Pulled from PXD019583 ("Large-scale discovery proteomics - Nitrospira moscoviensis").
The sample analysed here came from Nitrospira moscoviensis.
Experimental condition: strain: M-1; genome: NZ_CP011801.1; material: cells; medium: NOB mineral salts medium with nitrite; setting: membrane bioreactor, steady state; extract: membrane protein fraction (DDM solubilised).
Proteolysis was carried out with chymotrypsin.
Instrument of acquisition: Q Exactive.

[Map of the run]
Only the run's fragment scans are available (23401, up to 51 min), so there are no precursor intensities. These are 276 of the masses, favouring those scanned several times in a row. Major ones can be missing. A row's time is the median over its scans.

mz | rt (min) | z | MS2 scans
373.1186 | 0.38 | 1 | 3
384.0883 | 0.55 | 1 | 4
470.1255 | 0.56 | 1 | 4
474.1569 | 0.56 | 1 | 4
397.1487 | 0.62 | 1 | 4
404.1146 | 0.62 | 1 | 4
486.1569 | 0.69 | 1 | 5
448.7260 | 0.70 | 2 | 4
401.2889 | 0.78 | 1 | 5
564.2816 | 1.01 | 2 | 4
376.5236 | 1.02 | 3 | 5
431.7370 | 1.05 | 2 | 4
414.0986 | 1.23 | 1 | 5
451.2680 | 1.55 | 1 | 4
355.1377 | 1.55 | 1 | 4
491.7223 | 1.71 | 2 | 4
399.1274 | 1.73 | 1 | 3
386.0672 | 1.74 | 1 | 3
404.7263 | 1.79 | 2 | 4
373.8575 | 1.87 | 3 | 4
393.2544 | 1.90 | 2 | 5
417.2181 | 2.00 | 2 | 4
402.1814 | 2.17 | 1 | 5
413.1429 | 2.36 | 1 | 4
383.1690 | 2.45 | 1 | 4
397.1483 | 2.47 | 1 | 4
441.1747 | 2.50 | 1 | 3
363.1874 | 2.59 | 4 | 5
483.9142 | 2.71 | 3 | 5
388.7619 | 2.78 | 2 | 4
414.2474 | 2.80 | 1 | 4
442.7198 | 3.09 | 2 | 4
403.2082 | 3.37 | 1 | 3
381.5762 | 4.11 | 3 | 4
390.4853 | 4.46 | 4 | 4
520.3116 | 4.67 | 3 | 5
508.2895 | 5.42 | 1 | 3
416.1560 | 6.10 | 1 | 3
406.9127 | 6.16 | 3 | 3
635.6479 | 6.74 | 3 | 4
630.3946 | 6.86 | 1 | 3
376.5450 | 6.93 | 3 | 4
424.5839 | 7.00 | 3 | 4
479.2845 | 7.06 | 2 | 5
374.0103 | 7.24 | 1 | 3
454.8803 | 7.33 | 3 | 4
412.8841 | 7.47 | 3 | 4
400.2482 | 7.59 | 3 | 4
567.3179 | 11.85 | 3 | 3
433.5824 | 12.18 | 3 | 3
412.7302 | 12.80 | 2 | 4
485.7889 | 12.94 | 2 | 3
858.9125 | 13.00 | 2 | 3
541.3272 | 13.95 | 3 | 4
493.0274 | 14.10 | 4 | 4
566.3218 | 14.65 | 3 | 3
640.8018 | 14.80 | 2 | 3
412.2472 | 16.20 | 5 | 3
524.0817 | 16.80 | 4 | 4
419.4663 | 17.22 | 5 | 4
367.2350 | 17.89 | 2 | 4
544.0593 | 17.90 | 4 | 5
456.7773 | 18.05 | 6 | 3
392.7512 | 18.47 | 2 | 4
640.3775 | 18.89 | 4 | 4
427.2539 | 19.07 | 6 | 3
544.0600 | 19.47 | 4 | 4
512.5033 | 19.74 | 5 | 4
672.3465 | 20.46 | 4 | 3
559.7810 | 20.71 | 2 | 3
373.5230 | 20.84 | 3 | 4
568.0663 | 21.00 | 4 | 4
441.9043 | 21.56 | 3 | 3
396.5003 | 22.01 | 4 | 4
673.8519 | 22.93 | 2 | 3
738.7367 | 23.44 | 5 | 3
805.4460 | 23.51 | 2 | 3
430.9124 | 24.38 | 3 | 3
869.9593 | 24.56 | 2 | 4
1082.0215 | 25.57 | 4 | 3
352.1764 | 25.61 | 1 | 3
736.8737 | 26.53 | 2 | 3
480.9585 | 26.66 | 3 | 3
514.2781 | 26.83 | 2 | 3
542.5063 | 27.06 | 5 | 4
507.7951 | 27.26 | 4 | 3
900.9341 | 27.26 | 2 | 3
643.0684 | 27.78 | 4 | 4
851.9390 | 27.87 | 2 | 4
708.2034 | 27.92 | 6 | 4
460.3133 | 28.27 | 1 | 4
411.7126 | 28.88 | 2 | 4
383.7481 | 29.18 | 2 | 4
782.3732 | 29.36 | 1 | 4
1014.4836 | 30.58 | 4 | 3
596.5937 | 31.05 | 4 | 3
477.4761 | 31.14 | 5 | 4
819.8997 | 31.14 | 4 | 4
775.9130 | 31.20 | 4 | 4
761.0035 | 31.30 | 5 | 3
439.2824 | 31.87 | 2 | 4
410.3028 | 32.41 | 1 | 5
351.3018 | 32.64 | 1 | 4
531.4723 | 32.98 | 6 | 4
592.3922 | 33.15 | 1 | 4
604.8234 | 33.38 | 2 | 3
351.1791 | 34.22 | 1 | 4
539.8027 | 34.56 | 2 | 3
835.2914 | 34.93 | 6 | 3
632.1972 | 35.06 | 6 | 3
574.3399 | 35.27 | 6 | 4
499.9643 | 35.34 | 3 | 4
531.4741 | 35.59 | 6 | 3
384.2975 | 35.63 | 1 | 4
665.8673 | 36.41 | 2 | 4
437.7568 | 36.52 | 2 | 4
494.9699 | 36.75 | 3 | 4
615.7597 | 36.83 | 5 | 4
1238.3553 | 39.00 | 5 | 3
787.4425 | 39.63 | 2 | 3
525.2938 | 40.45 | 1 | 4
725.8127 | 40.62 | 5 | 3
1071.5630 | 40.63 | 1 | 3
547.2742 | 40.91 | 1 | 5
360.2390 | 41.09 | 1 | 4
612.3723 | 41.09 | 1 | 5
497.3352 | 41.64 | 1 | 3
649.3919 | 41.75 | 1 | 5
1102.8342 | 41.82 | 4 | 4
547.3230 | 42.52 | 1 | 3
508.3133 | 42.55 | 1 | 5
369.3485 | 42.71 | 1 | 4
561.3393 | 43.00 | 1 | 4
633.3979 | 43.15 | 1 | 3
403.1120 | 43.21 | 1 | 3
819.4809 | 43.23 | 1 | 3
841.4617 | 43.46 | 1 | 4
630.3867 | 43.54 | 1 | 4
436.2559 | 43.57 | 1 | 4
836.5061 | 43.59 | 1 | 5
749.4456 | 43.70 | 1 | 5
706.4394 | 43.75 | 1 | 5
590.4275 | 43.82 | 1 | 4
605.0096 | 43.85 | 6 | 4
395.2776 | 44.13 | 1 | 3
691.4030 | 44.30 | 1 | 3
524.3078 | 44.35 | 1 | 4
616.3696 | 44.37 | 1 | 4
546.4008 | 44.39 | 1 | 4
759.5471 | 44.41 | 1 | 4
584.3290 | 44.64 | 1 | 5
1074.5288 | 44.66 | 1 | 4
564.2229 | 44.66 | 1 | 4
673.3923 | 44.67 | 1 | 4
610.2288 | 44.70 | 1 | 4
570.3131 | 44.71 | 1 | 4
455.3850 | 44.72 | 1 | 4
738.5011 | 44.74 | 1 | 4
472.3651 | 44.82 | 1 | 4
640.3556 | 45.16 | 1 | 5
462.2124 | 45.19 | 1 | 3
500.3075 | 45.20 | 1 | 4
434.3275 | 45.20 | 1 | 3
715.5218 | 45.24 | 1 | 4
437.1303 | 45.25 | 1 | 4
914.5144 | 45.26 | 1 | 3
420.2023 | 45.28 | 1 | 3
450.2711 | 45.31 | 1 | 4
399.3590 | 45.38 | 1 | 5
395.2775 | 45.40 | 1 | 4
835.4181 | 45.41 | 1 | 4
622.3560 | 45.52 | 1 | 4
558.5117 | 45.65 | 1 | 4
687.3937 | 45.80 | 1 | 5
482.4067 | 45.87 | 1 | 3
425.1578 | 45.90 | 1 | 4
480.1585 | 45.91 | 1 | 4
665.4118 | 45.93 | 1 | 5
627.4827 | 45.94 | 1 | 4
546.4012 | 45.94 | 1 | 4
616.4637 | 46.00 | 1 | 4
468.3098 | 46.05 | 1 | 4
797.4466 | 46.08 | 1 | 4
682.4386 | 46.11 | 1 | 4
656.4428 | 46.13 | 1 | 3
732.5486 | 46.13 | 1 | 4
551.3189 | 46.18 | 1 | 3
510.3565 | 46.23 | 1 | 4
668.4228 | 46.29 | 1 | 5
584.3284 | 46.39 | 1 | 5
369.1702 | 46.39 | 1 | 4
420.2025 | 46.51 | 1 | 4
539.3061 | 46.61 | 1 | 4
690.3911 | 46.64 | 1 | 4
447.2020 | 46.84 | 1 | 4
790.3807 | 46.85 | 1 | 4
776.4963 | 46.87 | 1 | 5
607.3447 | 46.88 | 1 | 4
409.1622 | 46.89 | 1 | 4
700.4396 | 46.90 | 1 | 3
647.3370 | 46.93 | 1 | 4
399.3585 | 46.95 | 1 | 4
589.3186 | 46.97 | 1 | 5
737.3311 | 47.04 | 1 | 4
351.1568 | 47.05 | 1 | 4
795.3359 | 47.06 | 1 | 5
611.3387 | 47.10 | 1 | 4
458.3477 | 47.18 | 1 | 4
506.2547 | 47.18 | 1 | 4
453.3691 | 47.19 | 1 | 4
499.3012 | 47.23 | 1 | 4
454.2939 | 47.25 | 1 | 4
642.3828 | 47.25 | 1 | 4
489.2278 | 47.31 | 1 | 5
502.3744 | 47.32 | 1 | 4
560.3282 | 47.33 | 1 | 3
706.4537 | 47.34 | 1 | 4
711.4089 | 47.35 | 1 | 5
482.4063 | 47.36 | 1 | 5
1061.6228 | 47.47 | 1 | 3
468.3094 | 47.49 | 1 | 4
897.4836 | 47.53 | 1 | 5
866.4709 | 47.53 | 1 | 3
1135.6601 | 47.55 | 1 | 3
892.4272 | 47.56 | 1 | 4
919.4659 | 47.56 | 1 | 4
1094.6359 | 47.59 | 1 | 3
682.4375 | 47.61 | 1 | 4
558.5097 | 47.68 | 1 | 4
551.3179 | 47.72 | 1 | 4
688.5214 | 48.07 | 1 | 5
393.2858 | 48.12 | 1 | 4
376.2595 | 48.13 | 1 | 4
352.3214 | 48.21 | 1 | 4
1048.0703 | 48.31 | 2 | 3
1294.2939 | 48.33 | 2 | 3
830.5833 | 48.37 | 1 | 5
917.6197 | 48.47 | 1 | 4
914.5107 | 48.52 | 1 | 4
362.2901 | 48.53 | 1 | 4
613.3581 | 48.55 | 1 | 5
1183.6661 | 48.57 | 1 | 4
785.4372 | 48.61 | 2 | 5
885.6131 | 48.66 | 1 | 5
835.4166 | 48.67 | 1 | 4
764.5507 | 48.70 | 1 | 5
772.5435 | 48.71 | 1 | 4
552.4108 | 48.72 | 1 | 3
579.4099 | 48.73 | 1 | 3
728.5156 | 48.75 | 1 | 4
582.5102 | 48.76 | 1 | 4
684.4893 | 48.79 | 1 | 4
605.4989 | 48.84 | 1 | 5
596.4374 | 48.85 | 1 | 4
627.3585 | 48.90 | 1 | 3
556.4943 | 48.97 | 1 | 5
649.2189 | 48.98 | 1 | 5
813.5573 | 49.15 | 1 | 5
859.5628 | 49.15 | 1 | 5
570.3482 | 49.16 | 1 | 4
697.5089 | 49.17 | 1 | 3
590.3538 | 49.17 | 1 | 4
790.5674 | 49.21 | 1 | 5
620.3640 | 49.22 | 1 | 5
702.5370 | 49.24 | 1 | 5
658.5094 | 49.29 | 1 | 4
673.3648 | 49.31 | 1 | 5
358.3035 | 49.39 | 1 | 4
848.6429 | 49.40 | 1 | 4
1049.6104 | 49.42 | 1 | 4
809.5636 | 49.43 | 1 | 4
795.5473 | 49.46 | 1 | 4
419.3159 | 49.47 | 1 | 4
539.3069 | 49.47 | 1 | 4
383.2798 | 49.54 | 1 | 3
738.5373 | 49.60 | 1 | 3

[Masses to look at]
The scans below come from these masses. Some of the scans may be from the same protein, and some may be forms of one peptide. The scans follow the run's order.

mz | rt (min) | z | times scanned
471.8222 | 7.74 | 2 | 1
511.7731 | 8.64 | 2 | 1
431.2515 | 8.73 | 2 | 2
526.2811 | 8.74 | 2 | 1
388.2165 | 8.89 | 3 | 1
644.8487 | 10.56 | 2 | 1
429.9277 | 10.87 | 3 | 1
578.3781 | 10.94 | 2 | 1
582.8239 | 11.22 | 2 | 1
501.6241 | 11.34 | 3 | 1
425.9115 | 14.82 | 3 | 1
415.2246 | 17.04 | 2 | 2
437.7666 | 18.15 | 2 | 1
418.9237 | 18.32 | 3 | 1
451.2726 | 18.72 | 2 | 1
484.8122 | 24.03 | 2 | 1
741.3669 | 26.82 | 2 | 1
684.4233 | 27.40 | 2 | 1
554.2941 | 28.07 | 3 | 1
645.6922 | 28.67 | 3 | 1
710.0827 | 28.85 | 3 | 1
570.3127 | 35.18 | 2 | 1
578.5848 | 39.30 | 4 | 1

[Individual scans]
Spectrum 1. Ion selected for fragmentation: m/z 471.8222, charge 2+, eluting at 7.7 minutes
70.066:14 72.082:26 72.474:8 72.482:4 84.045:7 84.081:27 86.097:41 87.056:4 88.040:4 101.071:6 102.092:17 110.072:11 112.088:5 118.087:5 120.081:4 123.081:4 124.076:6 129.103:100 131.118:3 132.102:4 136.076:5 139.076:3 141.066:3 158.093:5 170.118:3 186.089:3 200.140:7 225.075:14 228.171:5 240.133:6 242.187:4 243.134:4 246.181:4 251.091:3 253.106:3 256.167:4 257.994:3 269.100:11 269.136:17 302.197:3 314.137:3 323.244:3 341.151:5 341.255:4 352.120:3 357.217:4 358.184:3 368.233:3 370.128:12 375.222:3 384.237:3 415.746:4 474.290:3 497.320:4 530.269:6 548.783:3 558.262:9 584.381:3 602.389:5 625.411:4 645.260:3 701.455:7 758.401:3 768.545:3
Possible identities:
* LKVKVEKV (95%)
Annotated peaks: 86.097: immonium L/I, 84.081: immonium K-NH3, 72.082: immonium V, 84.045: immonium E-H2O, 701.455: y6, 602.389: y5, 118.087: y1, 228.171: y2-H2O, 242.187: b2, 341.255: b3, 246.181: y2, 357.217: y3-H2O, 584.381: y5-H2O, 375.222: y3, 474.290: y4, 323.244: b3-H2O

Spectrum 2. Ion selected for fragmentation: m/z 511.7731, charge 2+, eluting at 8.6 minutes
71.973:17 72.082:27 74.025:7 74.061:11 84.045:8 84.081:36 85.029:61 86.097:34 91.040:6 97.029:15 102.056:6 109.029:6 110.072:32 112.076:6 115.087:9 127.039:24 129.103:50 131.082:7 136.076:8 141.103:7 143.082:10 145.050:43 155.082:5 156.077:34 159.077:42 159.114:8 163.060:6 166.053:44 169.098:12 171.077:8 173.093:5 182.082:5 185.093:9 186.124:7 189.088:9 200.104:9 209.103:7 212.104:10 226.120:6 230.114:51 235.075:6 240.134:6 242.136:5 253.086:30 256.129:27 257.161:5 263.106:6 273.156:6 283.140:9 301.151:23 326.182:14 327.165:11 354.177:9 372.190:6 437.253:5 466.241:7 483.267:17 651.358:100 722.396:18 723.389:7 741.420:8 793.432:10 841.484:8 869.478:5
Possible identities:
* TGAAAPAPGGPR (90%)
Annotated peaks: 651.358: y7, 230.114: b3, 159.077: b2, 301.151: b4, 722.396: y8, 483.267: y5, 326.182: y7 2+, 74.061: a1, 793.432: y9, 212.104: b3-H2O, 200.104: int(GAA), 354.177: b5-H2O, 283.140: b4-H2O, 466.241: y5-NH3, 131.082: a2, 372.190: b5, 226.120: int(APG), 240.134: int(AAP), 273.156: a4

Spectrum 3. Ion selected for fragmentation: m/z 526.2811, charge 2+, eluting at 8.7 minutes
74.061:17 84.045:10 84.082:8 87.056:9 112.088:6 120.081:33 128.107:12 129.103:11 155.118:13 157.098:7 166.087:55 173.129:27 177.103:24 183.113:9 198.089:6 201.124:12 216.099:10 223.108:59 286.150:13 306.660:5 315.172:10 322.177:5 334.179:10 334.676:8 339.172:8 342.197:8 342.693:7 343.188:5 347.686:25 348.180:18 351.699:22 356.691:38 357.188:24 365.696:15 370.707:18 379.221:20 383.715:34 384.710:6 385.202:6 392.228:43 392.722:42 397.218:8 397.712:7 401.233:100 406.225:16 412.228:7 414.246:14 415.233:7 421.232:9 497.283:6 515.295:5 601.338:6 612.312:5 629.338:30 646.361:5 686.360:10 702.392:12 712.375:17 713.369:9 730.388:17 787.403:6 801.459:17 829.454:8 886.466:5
Possible identities:
* REKTNTVGF (99%)
Annotated peaks: 223.108: y2, 166.087: y1, 356.691: b6-H2O 2+, 120.081: immonium F, 629.338: b5, 173.129: int(TV-CO), 74.061: immonium T, 801.459: a7, 712.375: b6-H2O, 730.388: b6, 406.225: b7-H2O 2+, 365.696: b6 2+, 414.246: b3, 286.150: b2, 201.124: int(TV), 702.392: a6, 129.103: int(VG-CO), 216.099: int(TN), 315.172: b5 2+, 84.045: immonium E-H2O, 183.113: int(TV-H2O), 87.056: immonium N, 829.454: b7, 397.218: b3-NH3, 84.082: immonium K-NH3, 157.098: int(VG), 415.233: b7 2+, 112.088: immonium R-NH3, 497.283: b4-H2O, 198.089: int(TN-H2O), 601.338: a5, 515.295: b4, 612.312: b5-NH3, 322.177: y3, 306.660: b5-NH3 2+

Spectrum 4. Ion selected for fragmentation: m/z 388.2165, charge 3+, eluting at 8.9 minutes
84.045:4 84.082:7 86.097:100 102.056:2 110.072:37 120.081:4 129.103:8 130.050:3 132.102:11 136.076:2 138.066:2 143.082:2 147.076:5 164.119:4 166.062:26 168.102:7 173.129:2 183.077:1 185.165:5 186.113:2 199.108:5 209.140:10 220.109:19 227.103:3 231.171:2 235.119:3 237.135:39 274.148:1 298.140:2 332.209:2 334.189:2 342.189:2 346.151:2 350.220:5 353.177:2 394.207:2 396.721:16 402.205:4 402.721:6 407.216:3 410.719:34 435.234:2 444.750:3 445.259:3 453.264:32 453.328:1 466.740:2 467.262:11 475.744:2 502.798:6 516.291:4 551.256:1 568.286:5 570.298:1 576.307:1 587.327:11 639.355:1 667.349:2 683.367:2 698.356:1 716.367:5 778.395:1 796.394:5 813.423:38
Possible identities:
* IVHPEANRVQ (99%)
Annotated peaks: 86.097: immonium L/I, 237.135: int(VH), 813.423: y7, 110.072: immonium H, 587.327: y5, 209.140: int(VH-CO), 350.220: b3, 147.076: y1, 568.286: int(PEANR), 796.394: y7-NH3, 716.367: y6, 185.165: a2, 199.108: int(PE-CO), 516.291: y4, 84.045: immonium E-H2O, 130.050: y1-NH3, 235.119: int(HP), 407.216: y7 2+, 227.103: int(PE), 475.744: y8 2+, 466.740: y8-H2O 2+, 667.349: int(PEANRV), 332.209: b3-H2O, 298.140: int(PEA), 342.189: int(ANR), 102.056: immonium E, 334.189: int(VHP), 698.356: y6-H2O, 570.298: y5-NH3

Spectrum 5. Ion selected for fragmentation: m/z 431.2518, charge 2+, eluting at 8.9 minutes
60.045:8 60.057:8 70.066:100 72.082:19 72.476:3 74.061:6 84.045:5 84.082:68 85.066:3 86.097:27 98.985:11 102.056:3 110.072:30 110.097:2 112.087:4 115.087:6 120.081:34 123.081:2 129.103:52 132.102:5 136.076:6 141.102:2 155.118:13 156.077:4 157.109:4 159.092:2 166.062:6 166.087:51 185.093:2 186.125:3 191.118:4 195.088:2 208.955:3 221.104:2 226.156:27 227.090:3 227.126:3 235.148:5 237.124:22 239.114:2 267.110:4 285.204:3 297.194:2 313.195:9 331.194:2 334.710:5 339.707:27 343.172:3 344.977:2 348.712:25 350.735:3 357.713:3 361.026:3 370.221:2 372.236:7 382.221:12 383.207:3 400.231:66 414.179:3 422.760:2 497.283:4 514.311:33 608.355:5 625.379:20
Possible identities:
* RGVSPKAF (95%)
Annotated peaks: 70.066: immonium P, 84.082: immonium K-NH3, 400.231: b4, 166.087: y1, 120.081: immonium F, 226.156: int(PK), 339.707: b7-H2O 2+, 348.712: b7 2+, 237.124: y2, 625.379: b6, 72.082: immonium V, 382.221: b4-H2O, 60.045: immonium S, 372.236: a4, 608.355: b6-NH3, 497.283: b5, 112.087: immonium R-NH3, 285.204: a3, 383.207: b4-NH3, 297.194: int(PKA), 185.093: int(SP)

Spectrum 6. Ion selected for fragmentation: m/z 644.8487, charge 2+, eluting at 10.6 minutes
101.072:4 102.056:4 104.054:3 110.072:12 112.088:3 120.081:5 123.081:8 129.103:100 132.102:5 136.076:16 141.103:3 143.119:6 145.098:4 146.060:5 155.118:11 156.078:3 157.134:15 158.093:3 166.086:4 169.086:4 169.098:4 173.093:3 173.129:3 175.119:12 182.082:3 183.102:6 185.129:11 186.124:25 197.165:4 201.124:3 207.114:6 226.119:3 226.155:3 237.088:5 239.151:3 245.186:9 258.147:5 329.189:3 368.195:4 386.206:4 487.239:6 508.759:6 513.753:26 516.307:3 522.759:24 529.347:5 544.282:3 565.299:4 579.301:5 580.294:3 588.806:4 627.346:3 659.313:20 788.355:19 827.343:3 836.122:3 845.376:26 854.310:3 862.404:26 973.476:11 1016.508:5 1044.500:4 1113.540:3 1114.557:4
Possible identities:
* TARTNDEGKALL (99%)
Annotated peaks: 845.376: b8, 513.753: b10-H2O 2+, 522.759: b10 2+, 659.313: b6, 788.355: b7, 973.476: b9, 245.186: y2, 487.239: b9 2+, 579.301: b11 2+, 132.102: y1, 1016.508: a10, 386.206: int(EGKA), 145.098: a2, 102.056: immonium E, 1044.500: b10, 544.282: b5, 173.093: b2, 112.088: immonium R-NH3, 329.189: b3

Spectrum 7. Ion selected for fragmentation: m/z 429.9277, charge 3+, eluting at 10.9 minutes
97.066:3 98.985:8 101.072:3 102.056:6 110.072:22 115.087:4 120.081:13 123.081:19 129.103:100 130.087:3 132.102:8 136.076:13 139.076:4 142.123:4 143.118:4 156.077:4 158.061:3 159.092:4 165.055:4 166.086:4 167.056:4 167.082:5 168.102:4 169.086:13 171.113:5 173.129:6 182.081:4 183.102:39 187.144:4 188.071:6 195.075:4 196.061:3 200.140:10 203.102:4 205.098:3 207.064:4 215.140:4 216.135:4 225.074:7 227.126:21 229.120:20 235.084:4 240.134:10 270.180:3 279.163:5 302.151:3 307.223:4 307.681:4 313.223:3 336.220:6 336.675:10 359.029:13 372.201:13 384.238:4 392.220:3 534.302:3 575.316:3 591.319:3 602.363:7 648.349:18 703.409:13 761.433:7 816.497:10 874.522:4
Possible identities:
* LTEKITGLREK (90%)
Annotated peaks: 129.103: y1-H2O, 703.409: y6, 816.497: y7, 602.363: y5, 102.056: immonium E, 187.144: a2, 215.140: b2, 130.087: y1-NH3

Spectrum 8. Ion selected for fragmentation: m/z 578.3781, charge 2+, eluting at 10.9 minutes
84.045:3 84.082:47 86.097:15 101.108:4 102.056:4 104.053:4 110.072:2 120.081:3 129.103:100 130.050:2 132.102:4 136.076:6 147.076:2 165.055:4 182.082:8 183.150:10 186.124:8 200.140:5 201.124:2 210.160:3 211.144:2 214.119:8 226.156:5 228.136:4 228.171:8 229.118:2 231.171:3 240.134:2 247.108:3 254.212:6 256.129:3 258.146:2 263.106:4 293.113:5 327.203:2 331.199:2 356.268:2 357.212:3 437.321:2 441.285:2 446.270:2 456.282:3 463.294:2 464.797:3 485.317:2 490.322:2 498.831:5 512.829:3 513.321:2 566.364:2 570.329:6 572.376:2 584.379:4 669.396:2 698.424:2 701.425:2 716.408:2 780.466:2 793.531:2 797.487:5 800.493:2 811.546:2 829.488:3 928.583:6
Possible identities:
* KVKVEKVNVL (99%)
Annotated peaks: 84.082: immonium K-NH3, 86.097: immonium L/I, 228.171: b2, 928.583: y8, 101.108: a1, 584.379: b5, 132.102: y1, 102.056: immonium E, 231.171: y2, 84.045: immonium E-H2O, 357.212: int(KVE), 210.160: b2-H2O, 512.829: b9 2+, 464.797: y8 2+, 456.282: y8-NH3 2+, 566.364: b5-H2O, 463.294: b8 2+, 811.546: b7, 441.285: int(KVNV), 211.144: b2-NH3, 800.493: y7, 701.425: y6, 356.268: b3, 793.531: b7-H2O, 437.321: b4-H2O, 327.203: y3-H2O, 572.376: y5

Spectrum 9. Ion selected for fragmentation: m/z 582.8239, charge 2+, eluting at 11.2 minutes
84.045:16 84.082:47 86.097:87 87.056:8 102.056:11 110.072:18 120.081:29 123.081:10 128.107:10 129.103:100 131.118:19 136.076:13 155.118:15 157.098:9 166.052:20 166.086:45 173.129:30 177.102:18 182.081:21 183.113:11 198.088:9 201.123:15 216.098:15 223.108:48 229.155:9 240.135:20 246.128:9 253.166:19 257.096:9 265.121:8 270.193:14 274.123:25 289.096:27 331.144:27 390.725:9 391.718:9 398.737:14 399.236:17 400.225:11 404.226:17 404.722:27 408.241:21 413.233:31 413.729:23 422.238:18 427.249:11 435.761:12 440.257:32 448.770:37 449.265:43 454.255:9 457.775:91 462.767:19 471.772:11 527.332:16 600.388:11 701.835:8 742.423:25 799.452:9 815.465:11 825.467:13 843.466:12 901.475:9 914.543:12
Compared with scan 3, the neutral mass is about 113.09 Da heavier. The peaks in common include scan 3's y1 and y2. Moved by the same mass, divided by the ion's charge: that scan's b2 to 399.236 (b3 here), b3 to 527.332 (b4 here), b5 to 742.423 (b6 here), b6 to 843.466 (b7 here), b6 2+ to 422.238 (b7 2+ here).
Possible identities:
* LREKTNTVGF (99%)
Annotated peaks: 86.097: immonium L/I, 223.108: y2, 84.082: immonium K-NH3, 166.086: y1, 413.233: b7-H2O 2+, 120.081: immonium F, 742.423: b6, 413.729: b7-NH3 2+, 253.166: b2-NH3, 462.767: b8-H2O 2+, 422.238: b7 2+, 399.236: b3, 527.332: b4, 84.045: immonium E-H2O, 270.193: b2, 825.467: b7-H2O, 843.466: b7, 102.056: immonium E, 471.772: b8 2+, 87.056: immonium N

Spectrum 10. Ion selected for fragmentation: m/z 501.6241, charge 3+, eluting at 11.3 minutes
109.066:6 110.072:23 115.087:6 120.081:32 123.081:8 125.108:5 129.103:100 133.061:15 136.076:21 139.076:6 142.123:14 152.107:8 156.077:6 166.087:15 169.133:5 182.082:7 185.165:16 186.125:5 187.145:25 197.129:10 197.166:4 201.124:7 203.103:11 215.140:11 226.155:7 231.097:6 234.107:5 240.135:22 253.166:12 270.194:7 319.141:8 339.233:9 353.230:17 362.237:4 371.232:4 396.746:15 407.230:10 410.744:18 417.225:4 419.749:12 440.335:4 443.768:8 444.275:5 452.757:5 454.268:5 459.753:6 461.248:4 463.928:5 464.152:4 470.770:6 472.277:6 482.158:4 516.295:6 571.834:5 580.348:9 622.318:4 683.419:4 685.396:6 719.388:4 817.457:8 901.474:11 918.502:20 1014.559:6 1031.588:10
Relative to scan 7, the neutral mass is about 215.09 Da heavier. Recurring here: that scan's b2. Shifted by that mass: that scan's y5 to 817.457 (y7 here), y6 to 918.502 (y8 here), y7 to 1031.588 (y9 here).
Possible identities:
* LTEKITGLREKTN (99%)
Annotated peaks: 187.145: a2, 918.502: y8, 133.061: y1, 419.749: b8-H2O 2+, 215.140: b2, 901.474: y8-NH3, 197.129: b2-H2O, 1031.588: y9, 580.348: y10 2+, 817.457: y7, 1014.559: y9-NH3, 516.295: y9 2+, 459.753: y8 2+, 472.277: b4, 463.928: y12 3+, 454.268: b4-H2O, 571.834: y10-NH3 2+, 234.107: y2, 371.232: int(EKI)

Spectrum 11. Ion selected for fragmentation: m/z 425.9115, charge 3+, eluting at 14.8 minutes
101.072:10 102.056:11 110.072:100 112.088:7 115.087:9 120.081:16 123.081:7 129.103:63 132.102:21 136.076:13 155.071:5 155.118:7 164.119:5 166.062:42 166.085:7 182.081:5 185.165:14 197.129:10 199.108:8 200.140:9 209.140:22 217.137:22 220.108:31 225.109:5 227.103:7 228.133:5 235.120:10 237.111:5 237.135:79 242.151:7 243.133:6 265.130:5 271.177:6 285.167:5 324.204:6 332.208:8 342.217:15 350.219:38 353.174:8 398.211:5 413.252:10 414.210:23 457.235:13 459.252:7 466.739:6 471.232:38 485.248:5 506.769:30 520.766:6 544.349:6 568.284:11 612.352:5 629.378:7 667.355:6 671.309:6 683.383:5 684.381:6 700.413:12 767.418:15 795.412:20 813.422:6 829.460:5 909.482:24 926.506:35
Relative to scan 4, the neutral mass is about 113.09 Da heavier. Shared peaks include that scan's b3. Shifted by that mass: scan 4's y4 to 629.378 (y5 here), y5 to 700.413 (y6 here), y6 to 829.460 (y7 here), y7 to 926.506 (y8 here).
Possible identities:
* IVHPEANRVQI (99%)
Annotated peaks: 110.072: immonium H, 471.232: int(EANR), 350.219: b3, 926.506: y8, 909.482: y8-NH3, 132.102: y1, 185.165: a2, 700.413: y6, 102.056: immonium E, 568.284: int(PEANR), 101.072: immonium Q, 332.208: b3-H2O, 242.151: y2-H2O, 459.252: b8 2+, 629.378: y5, 112.088: immonium R-NH3, 243.133: y2-NH3, 667.355: int(PEANRV), 683.383: y6-NH3, 829.460: y7, 612.352: y5-NH3

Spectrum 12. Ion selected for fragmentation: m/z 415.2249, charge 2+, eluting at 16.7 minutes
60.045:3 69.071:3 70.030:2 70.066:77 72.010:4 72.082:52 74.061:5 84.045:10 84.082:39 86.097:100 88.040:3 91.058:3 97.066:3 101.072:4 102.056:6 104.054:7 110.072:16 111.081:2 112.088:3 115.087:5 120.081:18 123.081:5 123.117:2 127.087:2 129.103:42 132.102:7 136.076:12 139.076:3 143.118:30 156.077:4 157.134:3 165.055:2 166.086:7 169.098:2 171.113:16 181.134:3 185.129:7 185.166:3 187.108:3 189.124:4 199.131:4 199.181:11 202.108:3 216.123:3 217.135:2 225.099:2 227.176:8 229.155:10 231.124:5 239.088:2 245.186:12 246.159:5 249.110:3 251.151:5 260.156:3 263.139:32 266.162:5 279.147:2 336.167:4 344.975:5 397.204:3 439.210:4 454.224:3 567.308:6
Possible identities: unidentified

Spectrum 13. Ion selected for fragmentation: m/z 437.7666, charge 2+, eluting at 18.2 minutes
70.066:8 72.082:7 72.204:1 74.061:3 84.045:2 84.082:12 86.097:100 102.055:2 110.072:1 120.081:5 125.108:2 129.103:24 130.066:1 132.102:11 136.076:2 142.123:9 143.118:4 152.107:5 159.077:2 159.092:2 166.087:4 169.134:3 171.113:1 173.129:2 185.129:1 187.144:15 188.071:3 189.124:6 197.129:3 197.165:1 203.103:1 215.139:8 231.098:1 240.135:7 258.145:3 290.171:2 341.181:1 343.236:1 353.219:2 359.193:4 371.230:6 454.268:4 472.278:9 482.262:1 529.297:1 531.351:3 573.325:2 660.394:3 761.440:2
Against scan 7, this peptide measures about 413.24 Da lighter. Recurring here: scan 7's b2. Shifted by that mass: scan 7's y5 to 189.124 (y2 here), y6 to 290.171 (y3 here).
Possible identities:
* LTEKITGL (99%)
Annotated peaks: 86.097: immonium L/I, 187.144: a2, 84.082: immonium K-NH3, 132.102: y1, 472.278: b4, 215.139: b2, 240.135: int(EK-H2O), 371.230: int(EKI), 189.124: y2, 359.193: int(TEK), 454.268: b4-H2O, 258.145: int(EK), 74.061: immonium T, 531.351: y5, 197.129: b2-H2O, 660.394: y6, 159.077: int(TG), 84.045: immonium E-H2O, 761.440: y7, 290.171: y3, 353.219: int(EKI-H2O), 102.055: immonium E, 231.098: int(TE), 343.236: int(KIT), 341.181: int(TEK-H2O), 203.103: int(TE-CO), 171.113: y2-H2O

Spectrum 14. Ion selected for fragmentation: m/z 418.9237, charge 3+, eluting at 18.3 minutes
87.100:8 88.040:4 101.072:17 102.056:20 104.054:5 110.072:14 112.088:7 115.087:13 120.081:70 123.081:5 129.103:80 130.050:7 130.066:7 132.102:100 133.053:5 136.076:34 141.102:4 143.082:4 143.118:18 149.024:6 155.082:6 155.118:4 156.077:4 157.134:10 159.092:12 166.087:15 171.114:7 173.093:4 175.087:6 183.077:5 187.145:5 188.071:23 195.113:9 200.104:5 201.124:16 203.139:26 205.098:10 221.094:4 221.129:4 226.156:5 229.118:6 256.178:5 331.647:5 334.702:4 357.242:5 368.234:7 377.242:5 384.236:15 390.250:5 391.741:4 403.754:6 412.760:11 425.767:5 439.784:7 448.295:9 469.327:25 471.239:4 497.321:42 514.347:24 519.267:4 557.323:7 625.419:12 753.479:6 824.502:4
Possible identities:
* RVQIKQAVEAL (99%)
Annotated peaks: 132.102: y1, 497.321: b4, 203.139: y2, 469.327: a4, 102.056: immonium E, 101.072: immonium Q, 384.236: b3, 625.419: b5, 412.760: b7 2+, 112.088: immonium R-NH3, 368.234: b6-H2O 2+, 403.754: b7-H2O 2+, 753.479: b6, 377.242: b6 2+, 256.178: b2, 824.502: b7

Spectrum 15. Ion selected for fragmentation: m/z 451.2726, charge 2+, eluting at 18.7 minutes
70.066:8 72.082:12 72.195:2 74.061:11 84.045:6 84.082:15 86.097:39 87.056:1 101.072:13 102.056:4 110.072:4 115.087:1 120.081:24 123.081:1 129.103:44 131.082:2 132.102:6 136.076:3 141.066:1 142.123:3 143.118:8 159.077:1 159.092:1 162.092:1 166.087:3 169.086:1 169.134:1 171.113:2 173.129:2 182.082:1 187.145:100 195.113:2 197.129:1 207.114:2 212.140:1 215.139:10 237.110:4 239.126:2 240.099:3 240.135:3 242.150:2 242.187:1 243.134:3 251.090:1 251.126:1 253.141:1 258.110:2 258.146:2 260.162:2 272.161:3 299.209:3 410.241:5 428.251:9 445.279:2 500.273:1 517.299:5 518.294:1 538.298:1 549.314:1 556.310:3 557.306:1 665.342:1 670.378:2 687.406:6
Possible identities:
* TLGLKEQL (99%)
Annotated peaks: 187.145: a2, 86.097: immonium L/I, 84.082: immonium K-NH3, 101.072: immonium Q, 74.061: a1, 215.139: b2, 428.251: int(GLKE), 143.118: int(LG-CO), 132.102: y1, 84.045: immonium E-H2O, 687.406: y6, 517.299: y4, 102.056: immonium E, 240.099: int(EQ-H2O), 299.209: int(GLK), 272.161: b3, 240.135: int(KE-H2O), 243.134: y2-NH3, 171.113: int(LG), 242.150: y2-H2O, 258.146: int(KE), 670.378: y6-NH3, 258.110: int(EQ), 260.162: y2, 197.129: b2-H2O, 500.273: y4-NH3, 242.187: int(LK)

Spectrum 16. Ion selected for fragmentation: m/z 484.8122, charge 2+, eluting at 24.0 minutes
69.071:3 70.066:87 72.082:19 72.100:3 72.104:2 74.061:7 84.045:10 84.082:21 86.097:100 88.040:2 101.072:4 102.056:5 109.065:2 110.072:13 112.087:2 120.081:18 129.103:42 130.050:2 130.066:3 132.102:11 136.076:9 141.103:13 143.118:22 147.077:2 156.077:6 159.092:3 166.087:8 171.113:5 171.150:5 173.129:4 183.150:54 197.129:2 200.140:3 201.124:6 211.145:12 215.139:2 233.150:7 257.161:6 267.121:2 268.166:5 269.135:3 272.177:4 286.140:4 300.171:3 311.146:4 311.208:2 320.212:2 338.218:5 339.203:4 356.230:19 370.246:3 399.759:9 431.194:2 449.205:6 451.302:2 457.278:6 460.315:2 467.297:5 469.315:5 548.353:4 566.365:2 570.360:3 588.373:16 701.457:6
Possible identities:
* GLPIGAKVTL (90%)
Annotated peaks: 86.097: immonium L/I, 70.066: immonium P, 183.150: int(LP-CO), 143.118: a2, 84.082: immonium K-NH3, 356.230: int(GAKV), 72.082: immonium V, 588.373: y6, 211.145: int(LP), 132.102: y1, 399.759: y8 2+, 233.150: y2, 74.061: immonium T, 257.161: int(GAK), 201.124: int(VT), 701.457: y7, 268.166: b3, 171.113: b2, 467.297: int(PIGAK), 339.203: int(PIGA), 173.129: int(VT-CO), 570.360: y6-H2O, 200.140: int(AK), 370.246: int(IGAK), 215.139: y2-H2O, 460.315: y4, 566.365: int(PIGAKV)

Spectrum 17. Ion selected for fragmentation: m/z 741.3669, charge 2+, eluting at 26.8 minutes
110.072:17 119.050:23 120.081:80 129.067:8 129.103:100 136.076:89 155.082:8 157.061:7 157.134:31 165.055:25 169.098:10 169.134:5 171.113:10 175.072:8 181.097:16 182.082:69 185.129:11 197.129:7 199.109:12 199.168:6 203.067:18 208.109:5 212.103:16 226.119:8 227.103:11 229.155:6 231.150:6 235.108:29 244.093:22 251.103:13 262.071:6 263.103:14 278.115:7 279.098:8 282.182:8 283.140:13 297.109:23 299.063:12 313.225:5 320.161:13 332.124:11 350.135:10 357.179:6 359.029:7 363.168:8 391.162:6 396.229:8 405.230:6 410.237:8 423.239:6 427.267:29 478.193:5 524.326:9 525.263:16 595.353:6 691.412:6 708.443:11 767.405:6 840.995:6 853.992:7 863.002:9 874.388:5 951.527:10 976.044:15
Possible identities:
* ALKNPALGADFSDY (99%)
Annotated peaks: 136.076: immonium Y, 120.081: immonium F, 182.082: y1, 157.134: a2, 427.267: b4, 297.109: y2, 244.093: int(GAD), 283.140: int(NPA), 332.124: int(DFS-H2O), 708.443: b7, 185.129: b2, 350.135: int(DFS), 951.527: b10, 524.326: b5, 282.182: int(PAL), 279.098: y2-H2O, 410.237: b4-NH3, 595.353: b6, 357.179: int(LGAD), 691.412: b7-NH3, 391.162: int(GADF), 313.225: b3

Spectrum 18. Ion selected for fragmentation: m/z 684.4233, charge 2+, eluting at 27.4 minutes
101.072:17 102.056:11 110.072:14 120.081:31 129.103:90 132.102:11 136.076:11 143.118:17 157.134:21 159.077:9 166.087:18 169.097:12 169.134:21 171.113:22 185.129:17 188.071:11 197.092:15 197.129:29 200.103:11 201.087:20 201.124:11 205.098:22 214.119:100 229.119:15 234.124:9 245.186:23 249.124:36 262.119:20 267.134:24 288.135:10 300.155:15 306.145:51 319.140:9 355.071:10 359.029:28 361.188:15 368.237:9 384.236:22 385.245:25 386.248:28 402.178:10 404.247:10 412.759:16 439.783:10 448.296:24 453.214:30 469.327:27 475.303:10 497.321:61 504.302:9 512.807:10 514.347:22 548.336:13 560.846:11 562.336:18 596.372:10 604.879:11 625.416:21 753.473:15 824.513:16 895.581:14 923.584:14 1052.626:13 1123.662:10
Relative to scan 14, this peptide measures about 113.08 Da heavier. Shared peaks include that scan's b3, b4, b5, b6, b7, b7 2+ and y1.
Possible identities:
* RVQIKQAVEALL (99%)
Annotated peaks: 497.321: b4, 469.327: a4, 245.186: y2, 384.236: b3, 625.416: b5, 562.336: b10 2+, 101.072: immonium Q, 412.759: b7 2+, 824.513: b7, 753.473: b6, 895.581: a8, 923.584: b8, 1052.626: b9, 102.056: immonium E, 132.102: y1, 1123.662: b10, 404.247: b7-NH3 2+, 368.237: b6-H2O 2+

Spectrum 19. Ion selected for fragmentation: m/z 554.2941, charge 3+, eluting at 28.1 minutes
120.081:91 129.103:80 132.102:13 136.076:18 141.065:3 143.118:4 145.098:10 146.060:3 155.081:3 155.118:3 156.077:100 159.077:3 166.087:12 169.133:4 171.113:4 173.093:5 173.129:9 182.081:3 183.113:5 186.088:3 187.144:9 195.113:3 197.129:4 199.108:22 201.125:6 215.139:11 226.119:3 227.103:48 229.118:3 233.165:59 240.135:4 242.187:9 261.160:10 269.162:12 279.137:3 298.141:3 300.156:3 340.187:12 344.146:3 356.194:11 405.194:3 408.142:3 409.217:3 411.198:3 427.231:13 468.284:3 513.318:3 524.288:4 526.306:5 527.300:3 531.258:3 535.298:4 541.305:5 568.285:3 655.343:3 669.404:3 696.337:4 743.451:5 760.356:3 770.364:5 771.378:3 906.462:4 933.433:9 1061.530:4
Possible identities:
* IFPEIKYDEVASIH (99%)
Annotated peaks: 156.077: y1, 120.081: immonium F, 233.165: a2, 227.103: int(PE), 199.108: int(PE-CO), 136.076: immonium Y, 427.231: y4, 269.162: y2, 340.187: int(PEI), 356.194: y3, 261.160: b2, 933.433: y8, 173.129: int(SI-CO), 242.187: int(IK), 201.125: int(SI), 770.364: y7, 183.113: int(SI-H2O), 1061.530: y9, 171.113: int(VA), 143.118: int(VA-CO), 300.156: int(EVA), 655.343: y6, 229.118: int(EV), 408.142: int(YDE), 159.077: int(AS), 468.284: int(PEIK), 568.285: b9 2+, 409.217: y4-H2O, 141.065: int(AS-H2O), 344.146: int(DEV)

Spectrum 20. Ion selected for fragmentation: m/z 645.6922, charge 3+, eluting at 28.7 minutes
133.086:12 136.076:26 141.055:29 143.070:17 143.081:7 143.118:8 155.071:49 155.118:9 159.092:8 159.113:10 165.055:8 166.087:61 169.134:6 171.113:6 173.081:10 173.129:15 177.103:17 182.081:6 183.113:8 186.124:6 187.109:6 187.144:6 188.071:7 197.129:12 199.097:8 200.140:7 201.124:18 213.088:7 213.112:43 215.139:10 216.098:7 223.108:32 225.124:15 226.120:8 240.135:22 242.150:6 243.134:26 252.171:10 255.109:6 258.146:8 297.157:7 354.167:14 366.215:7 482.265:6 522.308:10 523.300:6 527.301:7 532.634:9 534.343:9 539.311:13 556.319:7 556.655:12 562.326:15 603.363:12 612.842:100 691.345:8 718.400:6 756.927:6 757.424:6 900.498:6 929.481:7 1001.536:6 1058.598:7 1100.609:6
Possible identities:
* [+27.9949]-LTEKITGLREKTNTVGF (40%)
Annotated peaks: 166.087: y1, 223.108: y2, 243.134: b2, 240.135: int(TVG-H2O), 225.124: b2-H2O, 354.167: b3-H2O, 215.139: a2, 258.146: int(TVG), 757.424: b13 2+ M+1, 718.400: y13 2+, 482.265: b4-H2O, 756.927: b13 2+

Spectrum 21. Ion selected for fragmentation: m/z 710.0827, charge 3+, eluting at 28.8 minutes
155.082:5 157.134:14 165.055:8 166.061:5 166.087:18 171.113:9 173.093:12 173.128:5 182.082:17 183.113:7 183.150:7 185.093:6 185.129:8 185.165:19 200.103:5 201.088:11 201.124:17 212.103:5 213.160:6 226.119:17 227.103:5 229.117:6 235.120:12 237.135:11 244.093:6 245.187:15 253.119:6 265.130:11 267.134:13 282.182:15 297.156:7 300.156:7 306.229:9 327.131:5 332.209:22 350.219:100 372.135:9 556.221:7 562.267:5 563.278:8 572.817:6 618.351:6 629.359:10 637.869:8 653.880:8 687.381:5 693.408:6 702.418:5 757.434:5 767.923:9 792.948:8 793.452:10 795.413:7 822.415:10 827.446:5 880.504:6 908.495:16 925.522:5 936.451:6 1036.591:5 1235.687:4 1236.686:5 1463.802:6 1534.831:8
Possible identities:
* IVHPEANRVQIKQAVEALL (90%)
Annotated peaks: 350.219: b3, 332.209: b3-H2O, 185.165: a2, 245.187: y2, 629.359: b11 2+, 793.452: b14 2+ M+1, 792.948: b14 2+, 300.156: int(AVE), 693.408: b12 2+, 213.160: b2, 572.817: b10 2+, 757.434: b13 2+

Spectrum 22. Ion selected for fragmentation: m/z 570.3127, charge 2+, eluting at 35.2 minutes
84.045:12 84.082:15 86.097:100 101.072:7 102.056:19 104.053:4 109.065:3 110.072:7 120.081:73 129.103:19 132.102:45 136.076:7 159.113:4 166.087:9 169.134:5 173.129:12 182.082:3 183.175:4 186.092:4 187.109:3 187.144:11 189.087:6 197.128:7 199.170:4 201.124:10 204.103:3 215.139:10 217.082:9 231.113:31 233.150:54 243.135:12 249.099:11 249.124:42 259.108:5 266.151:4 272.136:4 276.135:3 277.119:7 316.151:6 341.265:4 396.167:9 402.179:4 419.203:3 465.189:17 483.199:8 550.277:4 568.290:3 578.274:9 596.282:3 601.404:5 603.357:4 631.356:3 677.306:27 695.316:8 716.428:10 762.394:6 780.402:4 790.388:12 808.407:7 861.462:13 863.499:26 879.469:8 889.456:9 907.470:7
Possible identities:
* EFFDRLVTL (98%)
Annotated peaks: 86.097: immonium L/I, 120.081: immonium F, 233.150: y2, 132.102: y1, 249.124: a2, 677.306: b5-H2O, 863.499: y7, 102.056: a1, 790.388: b6-H2O, 84.045: immonium E-H2O, 173.129: int(VT-CO), 215.139: y2-H2O, 716.428: y6, 201.124: int(VT), 889.456: b7-H2O, 695.316: b5, 879.469: a7, 808.407: b6, 907.470: b7, 277.119: b2, 259.108: b2-H2O, 601.404: y5, 272.136: int(DR), 780.402: a6, 419.203: int(FDR)

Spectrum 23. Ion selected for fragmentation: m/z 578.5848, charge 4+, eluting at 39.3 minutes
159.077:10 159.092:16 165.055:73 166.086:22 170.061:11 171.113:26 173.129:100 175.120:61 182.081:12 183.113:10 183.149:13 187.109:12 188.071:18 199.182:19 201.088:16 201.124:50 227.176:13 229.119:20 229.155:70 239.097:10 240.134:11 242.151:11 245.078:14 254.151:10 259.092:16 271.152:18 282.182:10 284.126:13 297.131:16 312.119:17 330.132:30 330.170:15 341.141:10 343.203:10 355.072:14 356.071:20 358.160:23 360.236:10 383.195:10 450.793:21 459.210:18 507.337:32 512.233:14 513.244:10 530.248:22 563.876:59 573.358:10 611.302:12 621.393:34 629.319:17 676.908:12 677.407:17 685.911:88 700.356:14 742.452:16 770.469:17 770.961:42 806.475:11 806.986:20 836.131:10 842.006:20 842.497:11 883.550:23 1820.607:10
Possible identities:
* TVEEAVAAGIEDIIIITGRGKR (90%)
Annotated peaks: 173.129: a2, 685.911: y12 2+, 175.120: y1, 563.876: y10 2+, 201.124: b2, 770.961: y14 2+, 621.393: y11 2+, 507.337: y9 2+, 330.132: int(EEA), 171.113: int(AV), 358.160: int(VEE), 883.550: y8-NH3, 530.248: b5, 450.793: y8 2+, 229.119: int(VE), 842.006: y16 2+, 199.182: int(II-CO), 459.210: b4, 271.152: int(GRG), 770.469: y7-NH3, 629.319: b6, 312.119: int(EEA-H2O), 677.407: y12-NH3 2+, 742.452: y13 2+, 259.092: int(EE), 201.088: int(EA), 330.170: b3, 245.078: int(ED), 700.356: b7, 512.233: b5-H2O, 227.176: int(II), 611.302: b6-H2O, 676.908: y12-H2O 2+, 806.475: y15 2+, 242.151: int(AVA), 360.236: y3, 183.113: b2-H2O, 159.077: int(TG), 573.358: y5

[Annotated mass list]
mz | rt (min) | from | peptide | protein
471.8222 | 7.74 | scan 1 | LKVKVEKV | rplW
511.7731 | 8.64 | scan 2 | TGAAAPAPGGPR | Lipoprotein (A0A0K2GHT1)
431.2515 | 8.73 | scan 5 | RGVSPKAF | rplE
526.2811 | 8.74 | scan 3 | REKTNTVGF | rplW
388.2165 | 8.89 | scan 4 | IVHPEANRVQ | rplW
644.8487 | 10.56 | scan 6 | TARTNDEGKALL | rplE
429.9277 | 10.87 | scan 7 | LTEKITGLREK | rplW
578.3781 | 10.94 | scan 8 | KVKVEKVNVL | rplW
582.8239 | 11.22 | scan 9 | LREKTNTVGF | rplW
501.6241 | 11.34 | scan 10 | LTEKITGLREKTN | rplW
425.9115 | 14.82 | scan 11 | IVHPEANRVQI | rplW
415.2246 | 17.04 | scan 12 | unknown | -
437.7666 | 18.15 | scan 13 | LTEKITGL | rplW
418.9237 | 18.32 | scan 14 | RVQIKQAVEAL | rplW
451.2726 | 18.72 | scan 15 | TLGLKEQL | rplE
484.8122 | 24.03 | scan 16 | GLPIGAKVTL | rplE
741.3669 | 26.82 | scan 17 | ALKNPALGADFSDY | galU
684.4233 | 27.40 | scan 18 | RVQIKQAVEALL | rplW
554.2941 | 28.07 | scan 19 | IFPEIKYDEVASIH | rplE
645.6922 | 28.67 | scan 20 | [+27.9949]-LTEKITGLREKTNTVGF (only a guess) | rplW, if the peptide is right
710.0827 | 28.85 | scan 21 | IVHPEANRVQIKQAVEALL | rplW
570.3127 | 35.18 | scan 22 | EFFDRLVTL | rplE
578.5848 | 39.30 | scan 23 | TVEEAVAAGIEDIIIITGRGKR | galU

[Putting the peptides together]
- Scans 1, 3, 4, 7, 8, 9, 10, 11, 13, 14, 18 and 21: 12 peptides of Large ribosomal subunit protein uL23 (rplW, A0A0K2G9I7). These scans cover residues 14-59 of its 97 residues. Scan 20 may belong here too.
- Scans 5, 6, 15, 16, 19 and 22: 6 peptides of Large ribosomal subunit protein uL5 (rplE, A0A0K2G9J7). These scans cover residues 118-127, 134-142, 151-158, 165-186 and 195-206 of its 215 residues.
- Scans 17 and 23: 2 peptides of UTP--glucose-1-phosphate uridylyltransferase (galU, A0A0K2GG59). These scans cover residues 42-63 and 270-283 of its 297 residues.